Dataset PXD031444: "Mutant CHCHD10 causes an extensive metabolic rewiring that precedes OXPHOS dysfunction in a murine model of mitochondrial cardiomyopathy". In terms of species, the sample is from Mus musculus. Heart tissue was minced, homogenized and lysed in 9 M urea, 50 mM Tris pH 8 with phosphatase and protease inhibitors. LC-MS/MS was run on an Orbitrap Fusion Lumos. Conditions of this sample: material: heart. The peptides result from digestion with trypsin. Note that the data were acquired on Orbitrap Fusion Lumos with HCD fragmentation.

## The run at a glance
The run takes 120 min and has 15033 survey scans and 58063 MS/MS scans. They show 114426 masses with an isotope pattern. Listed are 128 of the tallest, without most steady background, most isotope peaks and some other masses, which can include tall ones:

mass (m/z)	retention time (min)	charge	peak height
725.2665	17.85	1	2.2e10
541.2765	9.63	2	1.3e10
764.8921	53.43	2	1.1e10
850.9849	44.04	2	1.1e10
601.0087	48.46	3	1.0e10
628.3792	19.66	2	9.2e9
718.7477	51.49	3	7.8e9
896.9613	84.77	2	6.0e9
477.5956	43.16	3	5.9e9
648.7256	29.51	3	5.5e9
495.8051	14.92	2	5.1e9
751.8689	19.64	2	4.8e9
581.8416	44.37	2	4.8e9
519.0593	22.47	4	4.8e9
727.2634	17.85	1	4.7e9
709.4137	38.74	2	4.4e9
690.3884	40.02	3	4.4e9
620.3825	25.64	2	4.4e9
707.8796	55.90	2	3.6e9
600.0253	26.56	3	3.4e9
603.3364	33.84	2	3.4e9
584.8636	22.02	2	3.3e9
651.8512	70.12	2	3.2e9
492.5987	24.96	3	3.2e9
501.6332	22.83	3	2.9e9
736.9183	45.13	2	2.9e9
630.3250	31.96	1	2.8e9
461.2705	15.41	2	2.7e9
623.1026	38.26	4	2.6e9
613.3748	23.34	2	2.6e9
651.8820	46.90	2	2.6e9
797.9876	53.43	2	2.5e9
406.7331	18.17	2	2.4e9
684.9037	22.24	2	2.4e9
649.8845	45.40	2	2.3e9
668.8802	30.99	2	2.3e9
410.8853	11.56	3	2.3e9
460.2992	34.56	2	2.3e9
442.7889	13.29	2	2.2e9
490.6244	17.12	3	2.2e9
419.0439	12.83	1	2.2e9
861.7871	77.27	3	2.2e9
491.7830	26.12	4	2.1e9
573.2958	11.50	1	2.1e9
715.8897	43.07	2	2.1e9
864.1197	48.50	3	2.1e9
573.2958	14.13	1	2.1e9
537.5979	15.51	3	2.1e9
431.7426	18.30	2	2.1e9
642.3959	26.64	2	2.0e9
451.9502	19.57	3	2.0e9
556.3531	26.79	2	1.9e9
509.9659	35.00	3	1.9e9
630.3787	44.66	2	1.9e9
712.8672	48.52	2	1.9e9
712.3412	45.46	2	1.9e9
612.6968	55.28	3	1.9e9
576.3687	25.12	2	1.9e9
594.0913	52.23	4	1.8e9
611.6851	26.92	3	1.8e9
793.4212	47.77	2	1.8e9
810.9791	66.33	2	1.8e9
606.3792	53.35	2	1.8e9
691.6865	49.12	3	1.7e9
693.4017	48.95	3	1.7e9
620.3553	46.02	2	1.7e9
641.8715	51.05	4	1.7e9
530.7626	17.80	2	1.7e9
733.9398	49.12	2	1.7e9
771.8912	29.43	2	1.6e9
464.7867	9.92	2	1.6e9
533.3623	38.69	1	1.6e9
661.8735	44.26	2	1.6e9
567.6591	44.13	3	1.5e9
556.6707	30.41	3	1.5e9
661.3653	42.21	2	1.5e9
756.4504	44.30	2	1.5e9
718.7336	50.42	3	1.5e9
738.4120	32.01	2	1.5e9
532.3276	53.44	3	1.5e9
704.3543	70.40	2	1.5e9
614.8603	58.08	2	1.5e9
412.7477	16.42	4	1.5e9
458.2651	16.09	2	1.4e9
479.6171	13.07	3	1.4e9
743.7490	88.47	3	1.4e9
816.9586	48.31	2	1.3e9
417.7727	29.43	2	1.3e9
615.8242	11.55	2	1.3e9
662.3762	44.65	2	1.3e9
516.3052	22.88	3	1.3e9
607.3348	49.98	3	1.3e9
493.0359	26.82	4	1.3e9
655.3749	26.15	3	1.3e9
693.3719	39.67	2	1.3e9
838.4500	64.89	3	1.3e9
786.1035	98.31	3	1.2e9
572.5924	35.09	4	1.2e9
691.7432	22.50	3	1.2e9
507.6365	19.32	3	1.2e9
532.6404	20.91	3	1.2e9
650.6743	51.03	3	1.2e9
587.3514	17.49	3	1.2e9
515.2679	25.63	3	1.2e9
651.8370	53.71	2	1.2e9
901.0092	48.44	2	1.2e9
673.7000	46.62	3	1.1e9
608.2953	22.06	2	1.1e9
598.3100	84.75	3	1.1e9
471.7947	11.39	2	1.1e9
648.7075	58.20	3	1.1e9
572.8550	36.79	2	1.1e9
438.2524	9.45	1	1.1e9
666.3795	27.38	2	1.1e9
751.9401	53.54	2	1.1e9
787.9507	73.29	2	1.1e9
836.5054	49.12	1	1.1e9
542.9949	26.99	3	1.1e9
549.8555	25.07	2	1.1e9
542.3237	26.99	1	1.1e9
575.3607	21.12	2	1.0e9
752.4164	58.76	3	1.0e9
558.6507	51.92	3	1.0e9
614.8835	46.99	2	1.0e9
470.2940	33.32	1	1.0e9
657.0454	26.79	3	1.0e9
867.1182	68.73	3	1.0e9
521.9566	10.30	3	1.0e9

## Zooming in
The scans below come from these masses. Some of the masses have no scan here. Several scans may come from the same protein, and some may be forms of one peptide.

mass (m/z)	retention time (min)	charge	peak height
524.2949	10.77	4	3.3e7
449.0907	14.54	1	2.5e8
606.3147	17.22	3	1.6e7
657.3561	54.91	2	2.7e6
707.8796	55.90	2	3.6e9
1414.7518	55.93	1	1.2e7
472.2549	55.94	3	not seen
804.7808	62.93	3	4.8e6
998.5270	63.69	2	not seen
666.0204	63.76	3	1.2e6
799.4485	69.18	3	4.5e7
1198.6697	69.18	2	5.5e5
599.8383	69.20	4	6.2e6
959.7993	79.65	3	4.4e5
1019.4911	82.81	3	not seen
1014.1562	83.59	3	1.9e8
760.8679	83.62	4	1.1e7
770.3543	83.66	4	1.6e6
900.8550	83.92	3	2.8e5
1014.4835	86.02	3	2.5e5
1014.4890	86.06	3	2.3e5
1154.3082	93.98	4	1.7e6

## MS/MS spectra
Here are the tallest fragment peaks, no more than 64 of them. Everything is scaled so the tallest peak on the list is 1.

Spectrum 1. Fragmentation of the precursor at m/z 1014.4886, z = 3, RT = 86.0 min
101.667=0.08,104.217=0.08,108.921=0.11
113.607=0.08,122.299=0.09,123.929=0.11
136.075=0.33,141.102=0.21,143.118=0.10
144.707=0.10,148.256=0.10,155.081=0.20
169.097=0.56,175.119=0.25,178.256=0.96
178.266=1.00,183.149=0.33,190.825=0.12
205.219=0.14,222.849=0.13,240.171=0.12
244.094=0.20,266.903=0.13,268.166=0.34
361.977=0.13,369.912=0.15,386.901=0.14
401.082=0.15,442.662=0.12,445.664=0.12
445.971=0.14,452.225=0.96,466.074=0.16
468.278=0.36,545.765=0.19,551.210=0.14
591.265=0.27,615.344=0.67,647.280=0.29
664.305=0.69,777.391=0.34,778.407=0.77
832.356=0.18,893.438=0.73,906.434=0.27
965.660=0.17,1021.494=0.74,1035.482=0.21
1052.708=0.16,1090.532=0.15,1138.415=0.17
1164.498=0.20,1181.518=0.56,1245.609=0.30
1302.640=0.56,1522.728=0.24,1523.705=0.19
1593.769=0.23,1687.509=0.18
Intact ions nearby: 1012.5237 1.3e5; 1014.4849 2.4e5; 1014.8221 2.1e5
Peak labels:
mz,ion
175.119,y(1) +R
452.225,y(3) +YN
664.305,y(5) +PD
777.391,y(6) +L
906.434,y(7) +Q[Deamidated]
1035.482,y(8) +E
1245.609,y(10) +PI
1302.640,y(11) +G
1522.728,y(13) +GY
1593.769,y(14) +A
468.278,b(1) +[TMTpro]-Y
615.344,b(2) +F
778.407,b(3) +Y
893.438,b(4) +D
1021.494,b(5) +Q
1181.518,b(6) +C[Carbamidomethyl]
647.280,y(5)-NH3
1164.498,b(6)-NH3
141.102,int. PA-CO
155.081,int. GP
169.097,int. PA
244.094,int. DQ
268.166,int. PAV
136.075,imm Y
Peptide: [TMTpro]-YFYDQC[Carbamidomethyl]PAVAGYGPIEQ[Deamidated]LPDYNR 0.99
Protein: Cytochrome b-c1 complex subunit 1, mitochondrial (Uqcrc1, Q9CZ13)

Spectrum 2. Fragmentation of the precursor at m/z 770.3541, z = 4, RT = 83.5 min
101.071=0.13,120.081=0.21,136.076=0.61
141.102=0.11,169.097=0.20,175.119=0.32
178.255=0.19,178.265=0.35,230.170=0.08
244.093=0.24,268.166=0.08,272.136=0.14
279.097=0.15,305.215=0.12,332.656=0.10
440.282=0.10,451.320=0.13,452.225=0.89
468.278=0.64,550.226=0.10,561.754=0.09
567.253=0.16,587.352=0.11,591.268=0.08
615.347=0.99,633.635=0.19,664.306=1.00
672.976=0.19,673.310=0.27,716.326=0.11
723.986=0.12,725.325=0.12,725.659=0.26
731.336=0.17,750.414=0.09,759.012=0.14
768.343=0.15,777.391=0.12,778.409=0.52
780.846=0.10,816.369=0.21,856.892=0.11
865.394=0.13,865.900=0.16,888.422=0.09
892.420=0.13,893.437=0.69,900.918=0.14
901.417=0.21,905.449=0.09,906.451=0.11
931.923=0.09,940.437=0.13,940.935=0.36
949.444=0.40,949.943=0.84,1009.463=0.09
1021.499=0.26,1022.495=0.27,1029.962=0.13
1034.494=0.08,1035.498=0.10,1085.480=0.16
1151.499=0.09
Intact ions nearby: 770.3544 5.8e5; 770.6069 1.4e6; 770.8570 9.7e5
Relative to scan 1, this peptide measures about 36.94 Da heavier. The peaks in common include scan 1's b(2), b(3), b(4), b(5), y(1), y(3), y(5) and y(6).
Peak labels:
mz,ion
175.119,y(1) +R
452.225,y(3) +YN
567.253,y(4) +D
664.306,y(5) +P
332.656,y(5)(2+)
777.391,y(6) +L
905.449,y(7) +Q
865.394,y(15)(2+)
900.918,y(16)(2+) +A
949.444,y(17)(2+) +P
468.278,b(1) +[TMTpro]-Y
615.347,b(2) +F
778.409,b(3) +Y
893.437,b(4) +D
1021.499,b(5) +Q
272.136,y(2)-NH3
550.226,y(4)-NH3
888.422,y(7)-NH3
856.892,y(15)-NH3(2+)
940.437,y(17)-H2O(2+)
940.935,y(17)-NH3(2+)
440.282,a(1)
587.352,a(2)
750.414,a(3)
141.102,int. PA-CO
169.097,int. PA
244.093,int. DQ
268.166,int. PAV
279.097,int. YD
716.326,int. PIE[Cation:Ca]QLP
101.071,imm Q
120.081,imm F
136.076,imm Y
305.215,cleaved tag
865.900,y(15)(2+)+i
901.417,y(16)(2+)+i
949.943,y(17)(2+)+i
1022.495,b(5)+i
Peptide: [TMTpro]-YFYDQC[Carbamidomethyl]PAVAGYGPIEQLPDYNR and a calcium ion in place of two protons (+37.947 Da), position not fixed by the fragments 0.90
Protein: Cytochrome b-c1 complex subunit 1, mitochondrial (Uqcrc1, Q9CZ13)

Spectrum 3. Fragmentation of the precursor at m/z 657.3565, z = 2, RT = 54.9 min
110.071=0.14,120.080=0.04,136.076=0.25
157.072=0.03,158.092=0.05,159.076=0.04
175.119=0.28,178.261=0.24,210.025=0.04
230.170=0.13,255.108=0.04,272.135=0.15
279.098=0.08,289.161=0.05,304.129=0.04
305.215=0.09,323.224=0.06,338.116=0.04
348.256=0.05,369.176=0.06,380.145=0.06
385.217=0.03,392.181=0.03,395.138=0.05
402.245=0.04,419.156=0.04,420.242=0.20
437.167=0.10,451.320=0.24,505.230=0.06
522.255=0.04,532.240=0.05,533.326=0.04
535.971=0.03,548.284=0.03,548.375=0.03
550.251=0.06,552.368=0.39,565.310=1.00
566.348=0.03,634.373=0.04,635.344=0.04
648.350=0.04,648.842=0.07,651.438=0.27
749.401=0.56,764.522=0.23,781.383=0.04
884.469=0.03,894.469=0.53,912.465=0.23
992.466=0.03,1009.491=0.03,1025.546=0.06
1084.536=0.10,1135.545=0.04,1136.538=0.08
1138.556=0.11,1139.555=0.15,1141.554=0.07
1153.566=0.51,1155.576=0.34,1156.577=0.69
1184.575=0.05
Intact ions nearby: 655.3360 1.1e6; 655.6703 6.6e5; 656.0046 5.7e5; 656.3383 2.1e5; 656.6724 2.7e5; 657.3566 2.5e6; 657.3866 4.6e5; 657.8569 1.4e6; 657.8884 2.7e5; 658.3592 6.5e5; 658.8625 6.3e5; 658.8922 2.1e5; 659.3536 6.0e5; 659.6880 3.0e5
Peak labels:
mz,ion
175.119,y(1) +R
289.161,y(2) +N
402.245,y(3) +L
565.310,y(4) +Y
781.383,y(6) +TD
894.469,y(7) +L
420.242,b(1) +[TMTpro]-D
533.326,b(2) +L
634.373,b(3) +T
749.401,b(4) +D
912.465,b(5) +Y
1025.546,b(6) +L
158.092,y(1)-NH3
272.135,y(2)-NH3
385.217,y(3)-NH3
548.284,y(4)-NH3
884.469,a(5)
648.350,precursor-H2O(2+)
648.842,precursor-NH3(2+)
279.098,int. DY
380.145,int. TDY
392.181,int. DYL
136.076,imm Y
305.215,cleaved tag
Peptide: [TMTpro]-DLTDYLNR 0.99
Protein: Cytochrome b-c1 complex subunit 1, mitochondrial (Uqcrc1, Q9CZ13)

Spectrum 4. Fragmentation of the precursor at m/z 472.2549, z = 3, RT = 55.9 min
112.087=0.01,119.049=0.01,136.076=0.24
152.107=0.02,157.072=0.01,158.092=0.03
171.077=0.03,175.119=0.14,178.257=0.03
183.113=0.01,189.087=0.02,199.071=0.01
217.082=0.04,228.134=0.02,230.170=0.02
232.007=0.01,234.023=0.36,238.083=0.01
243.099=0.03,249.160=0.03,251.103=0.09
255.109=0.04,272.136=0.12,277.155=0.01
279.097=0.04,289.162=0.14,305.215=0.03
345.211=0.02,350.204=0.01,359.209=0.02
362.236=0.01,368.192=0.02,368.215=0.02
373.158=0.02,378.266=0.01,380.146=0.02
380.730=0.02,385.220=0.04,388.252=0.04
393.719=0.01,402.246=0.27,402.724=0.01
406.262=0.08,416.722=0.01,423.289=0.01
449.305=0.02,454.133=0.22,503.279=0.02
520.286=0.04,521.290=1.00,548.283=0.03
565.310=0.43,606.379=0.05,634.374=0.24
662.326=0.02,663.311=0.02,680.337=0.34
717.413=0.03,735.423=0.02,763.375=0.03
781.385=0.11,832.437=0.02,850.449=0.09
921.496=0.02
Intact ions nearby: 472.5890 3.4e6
Against scan 3, this peptide measures about 101.04 Da heavier. The peaks in common include that scan's y(1), y(2), y(3), y(4) and y(6). Shifted by that mass: scan 3's b(1) to 521.290 (b(2) here), b(2) to 634.374 (b(3) here), b(3) to 735.423 (b(4) here), b(4) to 850.449 (b(5) here).
Peak labels:
mz,ion
175.119,y(1) +R
289.162,y(2) +N
402.246,y(3) +L
565.310,y(4) +Y
680.337,y(5) +D
781.385,y(6) +T
406.262,b(1) +[TMTpro]-T
521.290,b(2) +D
634.374,b(3) +L
735.423,b(4) +T
850.449,b(5) +D
158.092,y(1)-NH3
272.136,y(2)-NH3
385.220,y(3)-NH3
548.283,y(4)-NH3
662.326,y(5)-H2O
663.311,y(5)-NH3
763.375,y(6)-H2O
503.279,b(2)-H2O
717.413,b(4)-H2O
832.437,b(5)-H2O
378.266,a(1)
606.379,a(3)
189.087,int. TD-CO
199.071,int. TD-H2O
217.082,int. TD
228.134,int. LN
249.160,int. YL-CO
251.103,int. DY-CO
277.155,int. YL
279.097,int. DY
380.146,int. TDY
112.087,imm R-NH3
136.076,imm Y
305.215,cleaved tag
Peptide: [TMTpro]-TDLTDYLNR 0.99
Protein: Cytochrome b-c1 complex subunit 1, mitochondrial (Uqcrc1, Q9CZ13)

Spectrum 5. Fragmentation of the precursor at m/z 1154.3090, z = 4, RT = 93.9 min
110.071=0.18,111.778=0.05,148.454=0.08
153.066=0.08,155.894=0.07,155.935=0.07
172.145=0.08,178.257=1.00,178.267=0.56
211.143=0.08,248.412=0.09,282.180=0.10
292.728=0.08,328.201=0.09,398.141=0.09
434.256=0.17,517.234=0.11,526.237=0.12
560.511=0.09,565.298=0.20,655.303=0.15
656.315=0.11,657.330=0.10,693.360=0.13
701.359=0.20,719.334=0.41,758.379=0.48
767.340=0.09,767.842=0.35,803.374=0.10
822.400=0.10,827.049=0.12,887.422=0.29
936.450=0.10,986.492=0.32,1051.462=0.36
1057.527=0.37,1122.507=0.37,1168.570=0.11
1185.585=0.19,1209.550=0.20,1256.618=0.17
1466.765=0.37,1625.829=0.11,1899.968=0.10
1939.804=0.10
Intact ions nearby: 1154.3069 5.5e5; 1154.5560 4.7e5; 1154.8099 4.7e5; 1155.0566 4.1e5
Peak labels:
mz,ion
701.359,y(6)
758.379,y(7) +G
887.422,y(8) +E
986.492,y(9) +V
1057.527,y(10) +A
1185.585,y(11) +Q
1256.618,y(12) +A
1466.765,y(14) +PL
1899.968,y(18)
434.256,b(1) +[TMTpro]-E
565.298,b(2) +M
693.360,b(3) +Q
822.400,b(4) +E
936.450,b(5) +N
1051.462,b(6) +D
1122.507,b(7) +A
1209.550,b(8) +S
1168.570,y(11)-NH3
211.143,int. PL
282.180,int. PLA
110.071,imm H
Peptide: [TMTpro]-EMQENDASM[Oxidation]QNVVFDYLHATAFQGTPLAQAVEGPSENVR 0.90
Protein: Cytochrome b-c1 complex subunit 1, mitochondrial (Uqcrc1, Q9CZ13)

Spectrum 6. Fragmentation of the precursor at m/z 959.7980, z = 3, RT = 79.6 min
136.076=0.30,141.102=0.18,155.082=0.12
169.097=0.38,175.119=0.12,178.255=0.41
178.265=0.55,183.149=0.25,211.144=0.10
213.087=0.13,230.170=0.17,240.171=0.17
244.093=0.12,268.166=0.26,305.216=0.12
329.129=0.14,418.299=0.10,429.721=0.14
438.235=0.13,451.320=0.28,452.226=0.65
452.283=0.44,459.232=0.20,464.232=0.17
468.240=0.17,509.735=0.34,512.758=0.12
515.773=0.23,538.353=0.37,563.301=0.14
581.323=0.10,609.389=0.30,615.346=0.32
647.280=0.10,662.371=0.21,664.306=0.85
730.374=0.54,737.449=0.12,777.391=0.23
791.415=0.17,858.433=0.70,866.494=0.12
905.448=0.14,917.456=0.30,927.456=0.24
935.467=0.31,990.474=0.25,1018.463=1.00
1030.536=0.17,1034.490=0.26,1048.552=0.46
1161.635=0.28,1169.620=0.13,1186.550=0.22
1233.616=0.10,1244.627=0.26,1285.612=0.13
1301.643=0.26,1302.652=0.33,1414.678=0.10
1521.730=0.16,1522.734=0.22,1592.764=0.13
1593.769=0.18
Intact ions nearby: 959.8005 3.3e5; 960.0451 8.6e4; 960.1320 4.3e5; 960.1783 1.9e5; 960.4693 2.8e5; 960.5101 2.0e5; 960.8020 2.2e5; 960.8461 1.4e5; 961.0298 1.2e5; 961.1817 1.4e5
Against scan 1, this peptide measures about 164.07 Da lighter. Recurring here: scan 1's y(1), y(3), y(5) and y(6).
Peak labels:
mz,ion
175.119,y(1) +R
452.226,y(3) +YN
664.306,y(5) +PD
777.391,y(6) +L
905.448,y(7) +Q
1034.490,y(8) +E
1244.627,y(10) +PI
1301.643,y(11) +G
1521.730,y(13) +GY
1592.764,y(14) +A
452.283,b(1) +[TMTpro]-F
615.346,b(2) +Y
730.374,b(3) +D
858.433,b(4) +Q
1018.463,b(5) +C[Carbamidomethyl]
1186.550,b(7) +PA
1285.612,b(8) +V
647.280,y(5)-NH3
990.474,a(5)
141.102,int. PA-CO
155.082,int. GP
169.097,int. PA
183.149,int. PI-CO
211.144,int. PI
213.087,int. PD
244.093,int. DQ
268.166,int. PAV
329.129,int. C[Carbamidomethyl]PA
136.076,imm Y
305.216,cleaved tag
1302.652,y(11)+i
1522.734,y(13)+i
1593.769,y(14)+i
Peptide: [TMTpro]-FYDQC[Carbamidomethyl]PAVAGYGPIEQLPDYNR 0.99
Protein: Cytochrome b-c1 complex subunit 1, mitochondrial (Uqcrc1, Q9CZ13)

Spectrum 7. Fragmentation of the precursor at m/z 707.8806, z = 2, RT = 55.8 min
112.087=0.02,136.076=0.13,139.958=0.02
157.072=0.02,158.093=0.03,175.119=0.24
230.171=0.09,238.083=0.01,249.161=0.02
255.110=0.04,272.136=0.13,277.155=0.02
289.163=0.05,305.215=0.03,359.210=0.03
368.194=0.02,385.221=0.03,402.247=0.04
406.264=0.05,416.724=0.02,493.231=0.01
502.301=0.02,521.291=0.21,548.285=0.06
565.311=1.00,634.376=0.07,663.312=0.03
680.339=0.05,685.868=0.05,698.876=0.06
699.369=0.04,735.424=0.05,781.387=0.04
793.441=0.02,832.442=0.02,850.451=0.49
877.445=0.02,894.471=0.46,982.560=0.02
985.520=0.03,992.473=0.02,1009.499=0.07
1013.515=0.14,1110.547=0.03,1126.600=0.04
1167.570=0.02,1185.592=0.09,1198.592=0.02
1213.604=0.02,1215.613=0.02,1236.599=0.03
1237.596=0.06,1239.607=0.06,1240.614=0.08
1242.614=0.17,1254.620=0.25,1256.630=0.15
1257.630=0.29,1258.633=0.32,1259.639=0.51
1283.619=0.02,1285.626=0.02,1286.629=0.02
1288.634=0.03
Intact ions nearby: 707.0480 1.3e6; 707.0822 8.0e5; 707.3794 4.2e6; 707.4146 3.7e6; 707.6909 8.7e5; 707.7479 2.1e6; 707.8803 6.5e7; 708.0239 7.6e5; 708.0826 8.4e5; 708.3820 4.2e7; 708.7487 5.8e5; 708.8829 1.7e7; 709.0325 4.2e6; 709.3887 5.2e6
The same neutral mass as scan 4, at another charge and at about the same time. Recurring here: scan 4's b(4), b(5), y(1), y(2), y(3), y(4), y(5) and y(6).
Peak labels:
mz,ion
175.119,y(1) +R
289.163,y(2) +N
402.247,y(3) +L
565.311,y(4) +Y
680.339,y(5) +D
781.387,y(6) +T
894.471,y(7) +L
1009.499,y(8) +D
406.264,b(1) +[TMTpro]-T
521.291,b(2) +D
634.376,b(3) +L
735.424,b(4) +T
850.451,b(5) +D
1013.515,b(6) +Y
1126.600,b(7) +L
158.093,y(1)-NH3
272.136,y(2)-NH3
385.221,y(3)-NH3
548.285,y(4)-NH3
663.312,y(5)-NH3
877.445,y(7)-NH3
992.473,y(8)-NH3
832.442,b(5)-H2O
985.520,a(6)
698.876,precursor-H2O(2+)
699.369,precursor-NH3(2+)
249.161,int. YL-CO
277.155,int. YL
493.231,int. LTDY
112.087,imm R-NH3
136.076,imm Y
305.215,cleaved tag
Peptide: [TMTpro]-TDLTDYLNR 0.99
Protein: Cytochrome b-c1 complex subunit 1, mitochondrial (Uqcrc1, Q9CZ13)

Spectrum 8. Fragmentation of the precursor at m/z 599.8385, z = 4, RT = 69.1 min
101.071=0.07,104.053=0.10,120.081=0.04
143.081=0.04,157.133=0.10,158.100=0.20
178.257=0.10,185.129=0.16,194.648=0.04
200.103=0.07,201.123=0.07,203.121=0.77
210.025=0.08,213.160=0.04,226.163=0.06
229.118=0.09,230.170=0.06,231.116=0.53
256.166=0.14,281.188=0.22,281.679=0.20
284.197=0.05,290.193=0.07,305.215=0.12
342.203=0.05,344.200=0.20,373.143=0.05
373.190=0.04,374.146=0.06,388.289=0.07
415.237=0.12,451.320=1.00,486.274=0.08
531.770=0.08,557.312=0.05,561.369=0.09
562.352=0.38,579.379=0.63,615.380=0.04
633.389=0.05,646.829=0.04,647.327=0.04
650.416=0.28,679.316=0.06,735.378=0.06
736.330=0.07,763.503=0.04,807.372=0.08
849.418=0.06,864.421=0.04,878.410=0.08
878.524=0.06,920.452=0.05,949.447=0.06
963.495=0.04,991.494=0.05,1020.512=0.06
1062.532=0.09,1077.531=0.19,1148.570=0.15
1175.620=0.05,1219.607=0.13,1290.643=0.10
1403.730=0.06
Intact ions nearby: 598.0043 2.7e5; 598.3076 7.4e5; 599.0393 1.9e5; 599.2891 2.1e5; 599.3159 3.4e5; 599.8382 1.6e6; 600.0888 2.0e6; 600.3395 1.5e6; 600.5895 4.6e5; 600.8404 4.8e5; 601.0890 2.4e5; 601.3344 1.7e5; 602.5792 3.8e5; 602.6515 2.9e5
Peak labels:
mz,ion
451.320,y(1) +K[TMTpro]
226.163,y(1)(2+)
579.379,y(2) +Q
290.193,y(2)(2+)
650.416,y(3) +A
763.503,y(4) +L
878.524,y(5) +D
231.116,b(2) +MV
344.200,b(3) +L
415.237,b(4) +A
486.274,b(5) +A
557.312,b(6) +A
646.829,b(13)(2+)
561.369,y(2)-H2O
562.352,y(2)-NH3
281.679,y(2)-NH3(2+)
633.389,y(3)-NH3
203.121,a(2)
143.081,int. AA
157.133,int. LA-CO
185.129,int. LA
200.103,int. AQ
201.123,int. VE-CO
213.160,int. VL
229.118,int. VE
256.166,int. LAA
284.197,int. VLA
342.203,int. LLD
101.071,imm Q
104.053,imm M
305.215,cleaved tag
647.327,b(13)(2+)+i
Peptide: MVLAAAGGVEHQQLLDLAQK[TMTpro] 0.99
Protein: Cytochrome b-c1 complex subunit 1, mitochondrial (Uqcrc1, Q9CZ13)

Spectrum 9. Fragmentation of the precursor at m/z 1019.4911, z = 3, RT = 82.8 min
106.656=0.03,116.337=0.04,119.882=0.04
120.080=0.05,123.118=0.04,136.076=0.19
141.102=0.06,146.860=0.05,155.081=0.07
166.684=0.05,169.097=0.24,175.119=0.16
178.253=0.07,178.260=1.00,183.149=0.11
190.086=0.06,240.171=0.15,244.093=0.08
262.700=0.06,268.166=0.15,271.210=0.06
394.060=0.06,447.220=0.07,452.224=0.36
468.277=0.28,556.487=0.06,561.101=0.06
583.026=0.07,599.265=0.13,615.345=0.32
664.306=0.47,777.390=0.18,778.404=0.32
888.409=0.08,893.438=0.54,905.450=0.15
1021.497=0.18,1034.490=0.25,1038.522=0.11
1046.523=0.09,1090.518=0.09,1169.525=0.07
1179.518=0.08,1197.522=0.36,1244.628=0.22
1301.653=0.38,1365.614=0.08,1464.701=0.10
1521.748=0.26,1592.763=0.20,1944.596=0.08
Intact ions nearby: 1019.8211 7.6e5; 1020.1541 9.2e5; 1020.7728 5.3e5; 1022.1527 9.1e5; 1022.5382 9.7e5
Peak labels:
mz,ion
175.119,y(1) +R
452.224,y(3) +YN
664.306,y(5) +PD
777.390,y(6) +L
905.450,y(7) +Q
1034.490,y(8) +E
1244.628,y(10) +PI
1301.653,y(11) +G
1521.748,y(13) +GY
468.277,b(1) +[TMTpro]-Y
615.345,b(2) +F
778.404,b(3) +Y
893.438,b(4) +D
1021.497,b(5) +Q
1365.614,b(8) +C[Carbamidomethyl]P[Oxidation]A
155.081,int. GP
244.093,int. DQ
268.166,int. GPI
120.080,imm F
136.076,imm Y
Peptide: [TMTpro]-YFYDQC[Carbamidomethyl]P[Oxidation]AVAGYGPIEQLPDYNR 0.45
Protein: Cytochrome b-c1 complex subunit 1, mitochondrial (Uqcrc1, Q9CZ13), if the peptide is right

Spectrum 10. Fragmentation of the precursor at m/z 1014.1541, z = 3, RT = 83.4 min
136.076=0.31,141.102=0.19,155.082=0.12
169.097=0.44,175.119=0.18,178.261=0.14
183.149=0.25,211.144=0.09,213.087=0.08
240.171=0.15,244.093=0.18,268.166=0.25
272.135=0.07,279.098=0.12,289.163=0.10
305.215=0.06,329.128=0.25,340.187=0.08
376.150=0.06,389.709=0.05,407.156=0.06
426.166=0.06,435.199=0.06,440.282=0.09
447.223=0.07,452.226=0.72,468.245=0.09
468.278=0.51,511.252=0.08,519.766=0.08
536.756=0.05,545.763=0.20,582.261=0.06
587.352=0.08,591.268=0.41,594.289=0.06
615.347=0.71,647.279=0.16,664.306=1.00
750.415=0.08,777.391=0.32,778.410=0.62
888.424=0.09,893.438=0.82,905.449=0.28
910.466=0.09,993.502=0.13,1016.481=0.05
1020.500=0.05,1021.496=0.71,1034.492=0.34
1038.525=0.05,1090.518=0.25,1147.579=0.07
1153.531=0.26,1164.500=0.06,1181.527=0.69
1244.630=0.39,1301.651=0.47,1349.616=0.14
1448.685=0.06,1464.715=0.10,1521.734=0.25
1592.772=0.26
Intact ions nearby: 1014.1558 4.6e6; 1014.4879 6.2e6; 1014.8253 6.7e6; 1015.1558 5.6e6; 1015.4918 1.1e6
Against scan 1, the neutral mass is about 1.00 Da lighter. The peaks in common include that scan's b(3), b(4), b(5), b(6), y(1), y(3), y(5) and y(6). Moved by the same mass: that scan's y(7) to 905.449, y(8) to 1034.492, y(10) to 1244.630, y(11) to 1301.651, y(13) to 1521.734.
Peak labels:
mz,ion
175.119,y(1) +R
289.163,y(2) +N
452.226,y(3) +Y
664.306,y(5) +PD
777.391,y(6) +L
905.449,y(7) +Q
1034.492,y(8) +E
1147.579,y(9) +I
1244.630,y(10) +P
1301.651,y(11) +G
1464.715,y(12) +Y
1521.734,y(13) +G
1592.772,y(14) +A
468.278,b(1) +[TMTpro]-Y
615.347,b(2) +F
778.410,b(3) +Y
893.438,b(4) +D
1021.496,b(5) +Q
1181.527,b(6) +C[Carbamidomethyl]
1349.616,b(8) +PA
1448.685,b(9) +V
272.135,y(2)-NH3
435.199,y(3)-NH3
647.279,y(5)-NH3
888.424,y(7)-NH3
1016.481,y(8)-H2O
1164.500,b(6)-NH3
440.282,a(1)
587.352,a(2)
750.415,a(3)
993.502,a(5)
1153.531,a(6)
141.102,int. PA-CO
155.082,int. GP
169.097,int. PA
183.149,int. PI-CO
211.144,int. PI
213.087,int. PD
244.093,int. DQ
268.166,int. PAV
279.098,int. YD
329.128,int. C[Carbamidomethyl]PA
340.187,int. PIE
376.150,int. PDY
407.156,int. YDQ
426.166,int. FYD
468.245,int. PIEQ
136.076,imm Y
305.215,cleaved tag
Peptide: [TMTpro]-YFYDQC[Carbamidomethyl]PAVAGYGPIEQLPDYNR 0.99
Protein: Cytochrome b-c1 complex subunit 1, mitochondrial (Uqcrc1, Q9CZ13)

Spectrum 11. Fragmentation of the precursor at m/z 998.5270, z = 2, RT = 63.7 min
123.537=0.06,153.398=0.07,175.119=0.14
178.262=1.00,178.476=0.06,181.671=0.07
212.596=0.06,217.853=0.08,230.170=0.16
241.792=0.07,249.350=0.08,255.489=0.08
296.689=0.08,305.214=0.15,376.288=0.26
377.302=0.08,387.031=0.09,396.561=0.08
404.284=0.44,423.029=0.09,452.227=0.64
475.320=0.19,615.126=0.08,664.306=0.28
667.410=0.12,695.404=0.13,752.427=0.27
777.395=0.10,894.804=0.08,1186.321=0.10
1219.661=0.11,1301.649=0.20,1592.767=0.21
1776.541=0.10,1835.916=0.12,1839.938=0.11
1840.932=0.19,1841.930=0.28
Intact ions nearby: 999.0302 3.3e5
Relative to scan 6, the neutral mass is about 881.33 Da lighter. Recurring here: scan 6's y(1), y(3), y(5), y(6), y(11) and y(14). Shifted by that mass: that scan's b(8) to 404.284 (b(1) here).
Peak labels:
mz,ion
175.119,y(1) +R
452.227,y(3) +YN
664.306,y(5) +PD
777.395,y(6) +L
1301.649,y(11)
1592.767,y(14) +AGY
404.284,b(1) +[TMTpro]-V
475.320,b(2) +A
695.404,b(4) +GY
752.427,b(5) +G
1219.661,b(9)
376.288,a(1)
667.410,a(4)
305.214,cleaved tag
Peptide: [TMTpro]-VAGYGPIEQLPDYNR 0.99
Protein: Cytochrome b-c1 complex subunit 1, mitochondrial (Uqcrc1, Q9CZ13)

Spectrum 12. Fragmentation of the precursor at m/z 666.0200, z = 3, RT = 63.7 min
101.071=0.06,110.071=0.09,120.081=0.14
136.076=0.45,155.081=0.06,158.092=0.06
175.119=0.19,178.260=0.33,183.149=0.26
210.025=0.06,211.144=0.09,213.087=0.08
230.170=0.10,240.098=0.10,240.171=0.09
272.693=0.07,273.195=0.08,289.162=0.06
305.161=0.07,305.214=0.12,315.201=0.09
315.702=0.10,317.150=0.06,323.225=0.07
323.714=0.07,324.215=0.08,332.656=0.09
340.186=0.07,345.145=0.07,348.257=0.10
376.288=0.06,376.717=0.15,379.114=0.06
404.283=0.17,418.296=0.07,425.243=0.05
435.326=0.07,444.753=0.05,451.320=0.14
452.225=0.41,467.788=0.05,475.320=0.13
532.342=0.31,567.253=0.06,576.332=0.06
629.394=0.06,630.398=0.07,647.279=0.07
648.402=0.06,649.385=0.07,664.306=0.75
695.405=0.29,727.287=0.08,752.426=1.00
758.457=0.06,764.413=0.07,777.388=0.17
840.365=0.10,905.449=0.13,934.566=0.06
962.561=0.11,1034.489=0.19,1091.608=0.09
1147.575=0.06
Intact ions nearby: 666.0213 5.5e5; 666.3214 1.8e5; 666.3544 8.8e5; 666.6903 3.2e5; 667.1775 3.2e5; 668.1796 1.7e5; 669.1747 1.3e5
Same neutral mass as scan 11, in a different charge state and at about the same time. The peaks in common include that scan's b(1), b(2), b(4), b(5), y(1), y(3), y(5) and y(6).
Peak labels:
mz,ion
175.119,y(1) +R
289.162,y(2) +N
452.225,y(3) +Y
567.253,y(4) +D
664.306,y(5) +P
332.656,y(5)(2+)
777.388,y(6) +L
905.449,y(7) +Q
1034.489,y(8) +E
1147.575,y(9) +I
404.283,b(1) +[TMTpro]-V
475.320,b(2) +A
532.342,b(3) +G
695.405,b(4) +Y
752.426,b(5) +G
962.561,b(7) +PI
1091.608,b(8) +E
158.092,y(1)-NH3
647.279,y(5)-NH3
376.288,a(1)
934.566,a(7)
155.081,int. GP
183.149,int. PI-CO
211.144,int. PI
213.087,int. PD
340.186,int. PIE
101.071,imm Q
136.076,imm Y
305.214,cleaved tag
Peptide: [TMTpro]-VAGYGPIEQLPDYNR 0.99
Protein: Cytochrome b-c1 complex subunit 1, mitochondrial (Uqcrc1, Q9CZ13)

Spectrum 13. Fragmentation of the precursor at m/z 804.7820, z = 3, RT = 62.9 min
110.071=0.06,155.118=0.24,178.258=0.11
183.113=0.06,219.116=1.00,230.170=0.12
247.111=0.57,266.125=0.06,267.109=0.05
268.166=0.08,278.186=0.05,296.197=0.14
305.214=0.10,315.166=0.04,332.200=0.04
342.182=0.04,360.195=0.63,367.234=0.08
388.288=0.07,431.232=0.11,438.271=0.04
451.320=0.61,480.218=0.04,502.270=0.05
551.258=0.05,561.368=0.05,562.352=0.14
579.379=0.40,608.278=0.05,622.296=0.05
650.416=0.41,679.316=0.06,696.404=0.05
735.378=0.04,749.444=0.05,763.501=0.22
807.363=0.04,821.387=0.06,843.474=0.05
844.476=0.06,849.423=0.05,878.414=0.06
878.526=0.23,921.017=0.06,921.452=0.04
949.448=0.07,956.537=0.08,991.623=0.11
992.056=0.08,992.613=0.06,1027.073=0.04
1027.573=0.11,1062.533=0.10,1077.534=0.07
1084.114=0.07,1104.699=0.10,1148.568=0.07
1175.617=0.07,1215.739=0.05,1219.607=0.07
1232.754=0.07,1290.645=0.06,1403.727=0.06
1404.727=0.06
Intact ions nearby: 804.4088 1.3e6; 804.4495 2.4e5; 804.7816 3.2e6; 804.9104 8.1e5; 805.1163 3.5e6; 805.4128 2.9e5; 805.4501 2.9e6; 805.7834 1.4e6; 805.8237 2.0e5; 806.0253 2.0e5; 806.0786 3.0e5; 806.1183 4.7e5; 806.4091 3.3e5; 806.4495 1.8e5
Relative to scan 8, the neutral mass is about 16.00 Da heavier. The peaks in common include that scan's y(1), y(2), y(3), y(4) and y(5). Moved by the same mass: that scan's b(2) to 247.111, b(3) to 360.195, b(4) to 431.232, b(5) to 502.270.
Peak labels:
mz,ion
451.320,y(1) +K[TMTpro]
579.379,y(2) +Q
650.416,y(3) +A
763.501,y(4) +L
878.526,y(5) +D
1104.699,y(7) +LL
1232.754,y(8) +Q
749.444,y(10)(2+) +HQ
1027.073,y(17)(2+)
247.111,b(2) +M[Oxidation]V
360.195,b(3) +L
431.232,b(4) +A
502.270,b(5) +A
561.368,y(2)-H2O
562.352,y(2)-NH3
1215.739,y(8)-NH3
183.113,b(2)-CH4SO
296.197,b(3)-CH4SO
342.182,b(3)-H2O
367.234,b(4)-CH4SO
438.271,b(5)-CH4SO
219.116,a(2)
332.200,a(3)
266.125,int. HQ
267.109,int. EH
110.071,imm H
305.214,cleaved tag
Peptide: M[Oxidation]VLAAAGGVEHQQLLDLAQK[TMTpro] 0.99
Protein: Cytochrome b-c1 complex subunit 1, mitochondrial (Uqcrc1, Q9CZ13)

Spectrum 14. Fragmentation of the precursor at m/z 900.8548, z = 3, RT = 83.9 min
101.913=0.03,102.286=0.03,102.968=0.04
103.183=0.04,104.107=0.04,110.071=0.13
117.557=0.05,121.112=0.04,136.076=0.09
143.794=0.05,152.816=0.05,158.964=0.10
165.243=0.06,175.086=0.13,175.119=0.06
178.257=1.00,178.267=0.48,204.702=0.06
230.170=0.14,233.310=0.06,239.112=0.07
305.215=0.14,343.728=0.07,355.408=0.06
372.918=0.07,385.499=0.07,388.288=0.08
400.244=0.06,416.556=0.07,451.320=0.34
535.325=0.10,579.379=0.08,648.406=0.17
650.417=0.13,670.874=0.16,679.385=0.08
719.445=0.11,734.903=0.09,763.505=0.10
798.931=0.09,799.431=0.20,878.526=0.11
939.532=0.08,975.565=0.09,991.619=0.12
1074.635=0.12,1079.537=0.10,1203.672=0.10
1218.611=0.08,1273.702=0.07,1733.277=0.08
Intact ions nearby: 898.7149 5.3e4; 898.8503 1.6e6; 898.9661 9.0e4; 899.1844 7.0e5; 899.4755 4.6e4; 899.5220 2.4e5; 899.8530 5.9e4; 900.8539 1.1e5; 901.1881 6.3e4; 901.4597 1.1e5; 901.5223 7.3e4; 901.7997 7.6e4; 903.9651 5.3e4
Against scan 8, the neutral mass is about 304.22 Da heavier. Shared peaks include that scan's y(1), y(2), y(3), y(4) and y(5). Moved by the same mass, divided by the ion's charge: scan 8's b(2) to 535.325, b(3) to 648.406, b(4) to 719.445, b(13)(2+) to 798.931.
Peak labels:
mz,ion
451.320,y(1) +K[TMTpro]
579.379,y(2) +Q
650.417,y(3) +A
763.505,y(4) +L
878.526,y(5) +D
991.619,y(6) +L
535.325,b(2) +[TMTpro]-MV
648.406,b(3) +L
719.445,b(4) +A
975.565,b(8)
1074.635,b(9) +V
1203.672,b(10) +E
670.874,b(11)(2+) +H
734.903,b(12)(2+) +Q
798.931,b(13)(2+) +Q
110.071,imm H
305.215,cleaved tag
Peptide: [TMTpro]-MVLAAAGGVEHQQLLDLAQK[TMTpro] 0.99
Protein: Cytochrome b-c1 complex subunit 1, mitochondrial (Uqcrc1, Q9CZ13)

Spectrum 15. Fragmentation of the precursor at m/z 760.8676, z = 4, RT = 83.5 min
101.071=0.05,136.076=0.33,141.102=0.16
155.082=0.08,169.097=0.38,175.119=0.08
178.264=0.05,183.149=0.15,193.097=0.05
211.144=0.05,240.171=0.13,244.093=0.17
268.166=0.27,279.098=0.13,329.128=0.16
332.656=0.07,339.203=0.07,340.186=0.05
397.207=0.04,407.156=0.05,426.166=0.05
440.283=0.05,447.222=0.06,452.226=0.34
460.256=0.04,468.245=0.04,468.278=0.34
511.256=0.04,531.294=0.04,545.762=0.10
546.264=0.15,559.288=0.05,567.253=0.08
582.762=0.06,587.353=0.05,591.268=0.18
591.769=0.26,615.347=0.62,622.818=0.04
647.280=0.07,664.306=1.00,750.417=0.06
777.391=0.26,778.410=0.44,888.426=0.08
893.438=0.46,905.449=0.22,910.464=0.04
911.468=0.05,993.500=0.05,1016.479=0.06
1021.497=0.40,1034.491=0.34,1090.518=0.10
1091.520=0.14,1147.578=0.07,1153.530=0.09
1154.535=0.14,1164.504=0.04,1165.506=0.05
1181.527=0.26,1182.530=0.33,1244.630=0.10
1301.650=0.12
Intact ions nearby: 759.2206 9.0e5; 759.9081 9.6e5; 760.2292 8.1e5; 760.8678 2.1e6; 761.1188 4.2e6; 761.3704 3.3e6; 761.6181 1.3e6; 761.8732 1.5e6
The same neutral mass as scan 10, at another charge and at about the same time. Recurring here: that scan's y(3), y(5), y(6), y(7), y(8), y(9), y(10) and y(11).
Peak labels:
mz,ion
175.119,y(1) +R
452.226,y(3) +YN
567.253,y(4) +D
664.306,y(5) +P
332.656,y(5)(2+)
777.391,y(6) +L
905.449,y(7) +Q
1034.491,y(8) +E
1147.578,y(9) +I
1244.630,y(10) +P
622.818,y(10)(2+)
1301.650,y(11) +G
468.278,b(1) +[TMTpro]-Y
615.347,b(2) +F
778.410,b(3) +Y
893.438,b(4) +D
1021.497,b(5) +Q
1181.527,b(6) +C[Carbamidomethyl]
647.280,y(5)-NH3
888.426,y(7)-NH3
1016.479,y(8)-H2O
1164.504,b(6)-NH3
440.283,a(1)
587.353,a(2)
750.417,a(3)
993.500,a(5)
1153.530,a(6)
141.102,int. PA-CO
155.082,int. GP
169.097,int. PA
183.149,int. PI-CO
211.144,int. PI
244.093,int. DQ
268.166,int. PAV
279.098,int. YD
329.128,int. C[Carbamidomethyl]PA
339.203,int. QLP
340.186,int. PIE
397.207,int. GPIE
407.156,int. YDQ
426.166,int. FYD
468.245,int. PIEQ
559.288,int. PAVAGY
101.071,imm Q
136.076,imm Y
1165.506,b(6)-NH3+i
1182.530,b(6)+i
Peptide: [TMTpro]-YFYDQC[Carbamidomethyl]PAVAGYGPIEQLPDYNR 0.99
Protein: Cytochrome b-c1 complex subunit 1, mitochondrial (Uqcrc1, Q9CZ13)

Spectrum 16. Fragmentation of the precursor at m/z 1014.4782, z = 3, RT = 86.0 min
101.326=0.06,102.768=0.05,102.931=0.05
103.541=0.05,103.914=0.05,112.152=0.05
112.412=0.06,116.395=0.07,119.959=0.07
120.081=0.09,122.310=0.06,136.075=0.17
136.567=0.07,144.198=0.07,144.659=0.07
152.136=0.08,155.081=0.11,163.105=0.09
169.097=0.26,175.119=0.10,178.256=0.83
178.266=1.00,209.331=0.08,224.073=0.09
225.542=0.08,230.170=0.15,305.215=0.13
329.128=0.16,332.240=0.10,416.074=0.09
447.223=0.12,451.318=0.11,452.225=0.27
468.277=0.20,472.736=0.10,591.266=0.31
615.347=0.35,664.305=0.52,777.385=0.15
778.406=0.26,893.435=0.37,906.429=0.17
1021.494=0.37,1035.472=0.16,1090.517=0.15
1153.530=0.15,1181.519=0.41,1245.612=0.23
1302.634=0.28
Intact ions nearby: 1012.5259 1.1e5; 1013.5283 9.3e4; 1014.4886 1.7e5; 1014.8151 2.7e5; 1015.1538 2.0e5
The same precursor as scan 1 and at about the same time. Recurring here: that scan's y(1), y(3), y(5), y(6), y(7), y(8), y(10) and y(11).
Peak labels:
mz,ion
175.119,y(1) +R
452.225,y(3) +YN
664.305,y(5) +PD
777.385,y(6) +L
906.429,y(7) +Q[Deamidated]
1035.472,y(8) +E
1245.612,y(10) +PI
1302.634,y(11) +G
468.277,b(1) +[TMTpro]-Y
615.347,b(2) +F
778.406,b(3) +Y
893.435,b(4) +D
1021.494,b(5) +Q
1181.519,b(6) +C[Carbamidomethyl]
1153.530,a(6)
155.081,int. GP
169.097,int. PA
329.128,int. C[Carbamidomethyl]PA
120.081,imm F
136.075,imm Y
305.215,cleaved tag
Peptide: [TMTpro]-YFYDQC[Carbamidomethyl]PAVAGYGPIEQ[Deamidated]LPDYNR 0.99
Protein: Cytochrome b-c1 complex subunit 1, mitochondrial (Uqcrc1, Q9CZ13)

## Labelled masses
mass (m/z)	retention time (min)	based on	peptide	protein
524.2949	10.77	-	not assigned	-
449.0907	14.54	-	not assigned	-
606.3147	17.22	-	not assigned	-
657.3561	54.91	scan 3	[TMTpro]-DLTDYLNR	Uqcrc1
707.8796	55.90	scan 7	[TMTpro]-TDLTDYLNR	Uqcrc1
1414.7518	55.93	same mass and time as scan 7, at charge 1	[TMTpro]-TDLTDYLNR	Uqcrc1
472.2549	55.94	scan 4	[TMTpro]-TDLTDYLNR	Uqcrc1
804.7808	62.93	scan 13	M[Oxidation]VLAAAGGVEHQQLLDLAQK[TMTpro]	Uqcrc1
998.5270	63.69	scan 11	[TMTpro]-VAGYGPIEQLPDYNR	Uqcrc1
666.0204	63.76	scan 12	[TMTpro]-VAGYGPIEQLPDYNR	Uqcrc1
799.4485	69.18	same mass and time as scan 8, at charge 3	MVLAAAGGVEHQQLLDLAQK[TMTpro]	Uqcrc1
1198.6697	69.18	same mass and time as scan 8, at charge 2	MVLAAAGGVEHQQLLDLAQK[TMTpro]	Uqcrc1
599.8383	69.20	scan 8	MVLAAAGGVEHQQLLDLAQK[TMTpro]	Uqcrc1
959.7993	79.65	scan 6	[TMTpro]-FYDQC[Carbamidomethyl]PAVAGYGPIEQLPDYNR	Uqcrc1
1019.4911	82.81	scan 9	[TMTpro]-YFYDQC[Carbamidomethyl]P[Oxidation]AVAGYGPIEQLPDYNR (only a guess)	Uqcrc1, if the peptide is right
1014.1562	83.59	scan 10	[TMTpro]-YFYDQC[Carbamidomethyl]PAVAGYGPIEQLPDYNR	Uqcrc1
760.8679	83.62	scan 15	[TMTpro]-YFYDQC[Carbamidomethyl]PAVAGYGPIEQLPDYNR	Uqcrc1
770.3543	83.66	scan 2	[TMTpro]-YFYDQC[Carbamidomethyl]PAVAGYGPIEQLPDYNR, carrying a calcium ion in place of two protons (+37.947 Da) at an undetermined site	Uqcrc1
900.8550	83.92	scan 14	[TMTpro]-MVLAAAGGVEHQQLLDLAQK[TMTpro]	Uqcrc1
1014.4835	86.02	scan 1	[TMTpro]-YFYDQC[Carbamidomethyl]PAVAGYGPIEQ[Deamidated]LPDYNR	Uqcrc1
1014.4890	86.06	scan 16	[TMTpro]-YFYDQC[Carbamidomethyl]PAVAGYGPIEQ[Deamidated]LPDYNR	Uqcrc1
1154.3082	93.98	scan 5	[TMTpro]-EMQENDASM[Oxidation]QNVVFDYLHATAFQGTPLAQAVEGPSENVR	Uqcrc1

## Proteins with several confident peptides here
- Scans 1, 2, 3, 4, 5, 6, 7, 8, 10, 11, 12, 13, 14, 15 and 16: 7 peptides of Cytochrome b-c1 complex subunit 1, mitochondrial (Uqcrc1, Q9CZ13). These scans cover residues 171-209, 214-222, 229-248 and 448-470 of its 480 residues. Scan 9 may belong here too.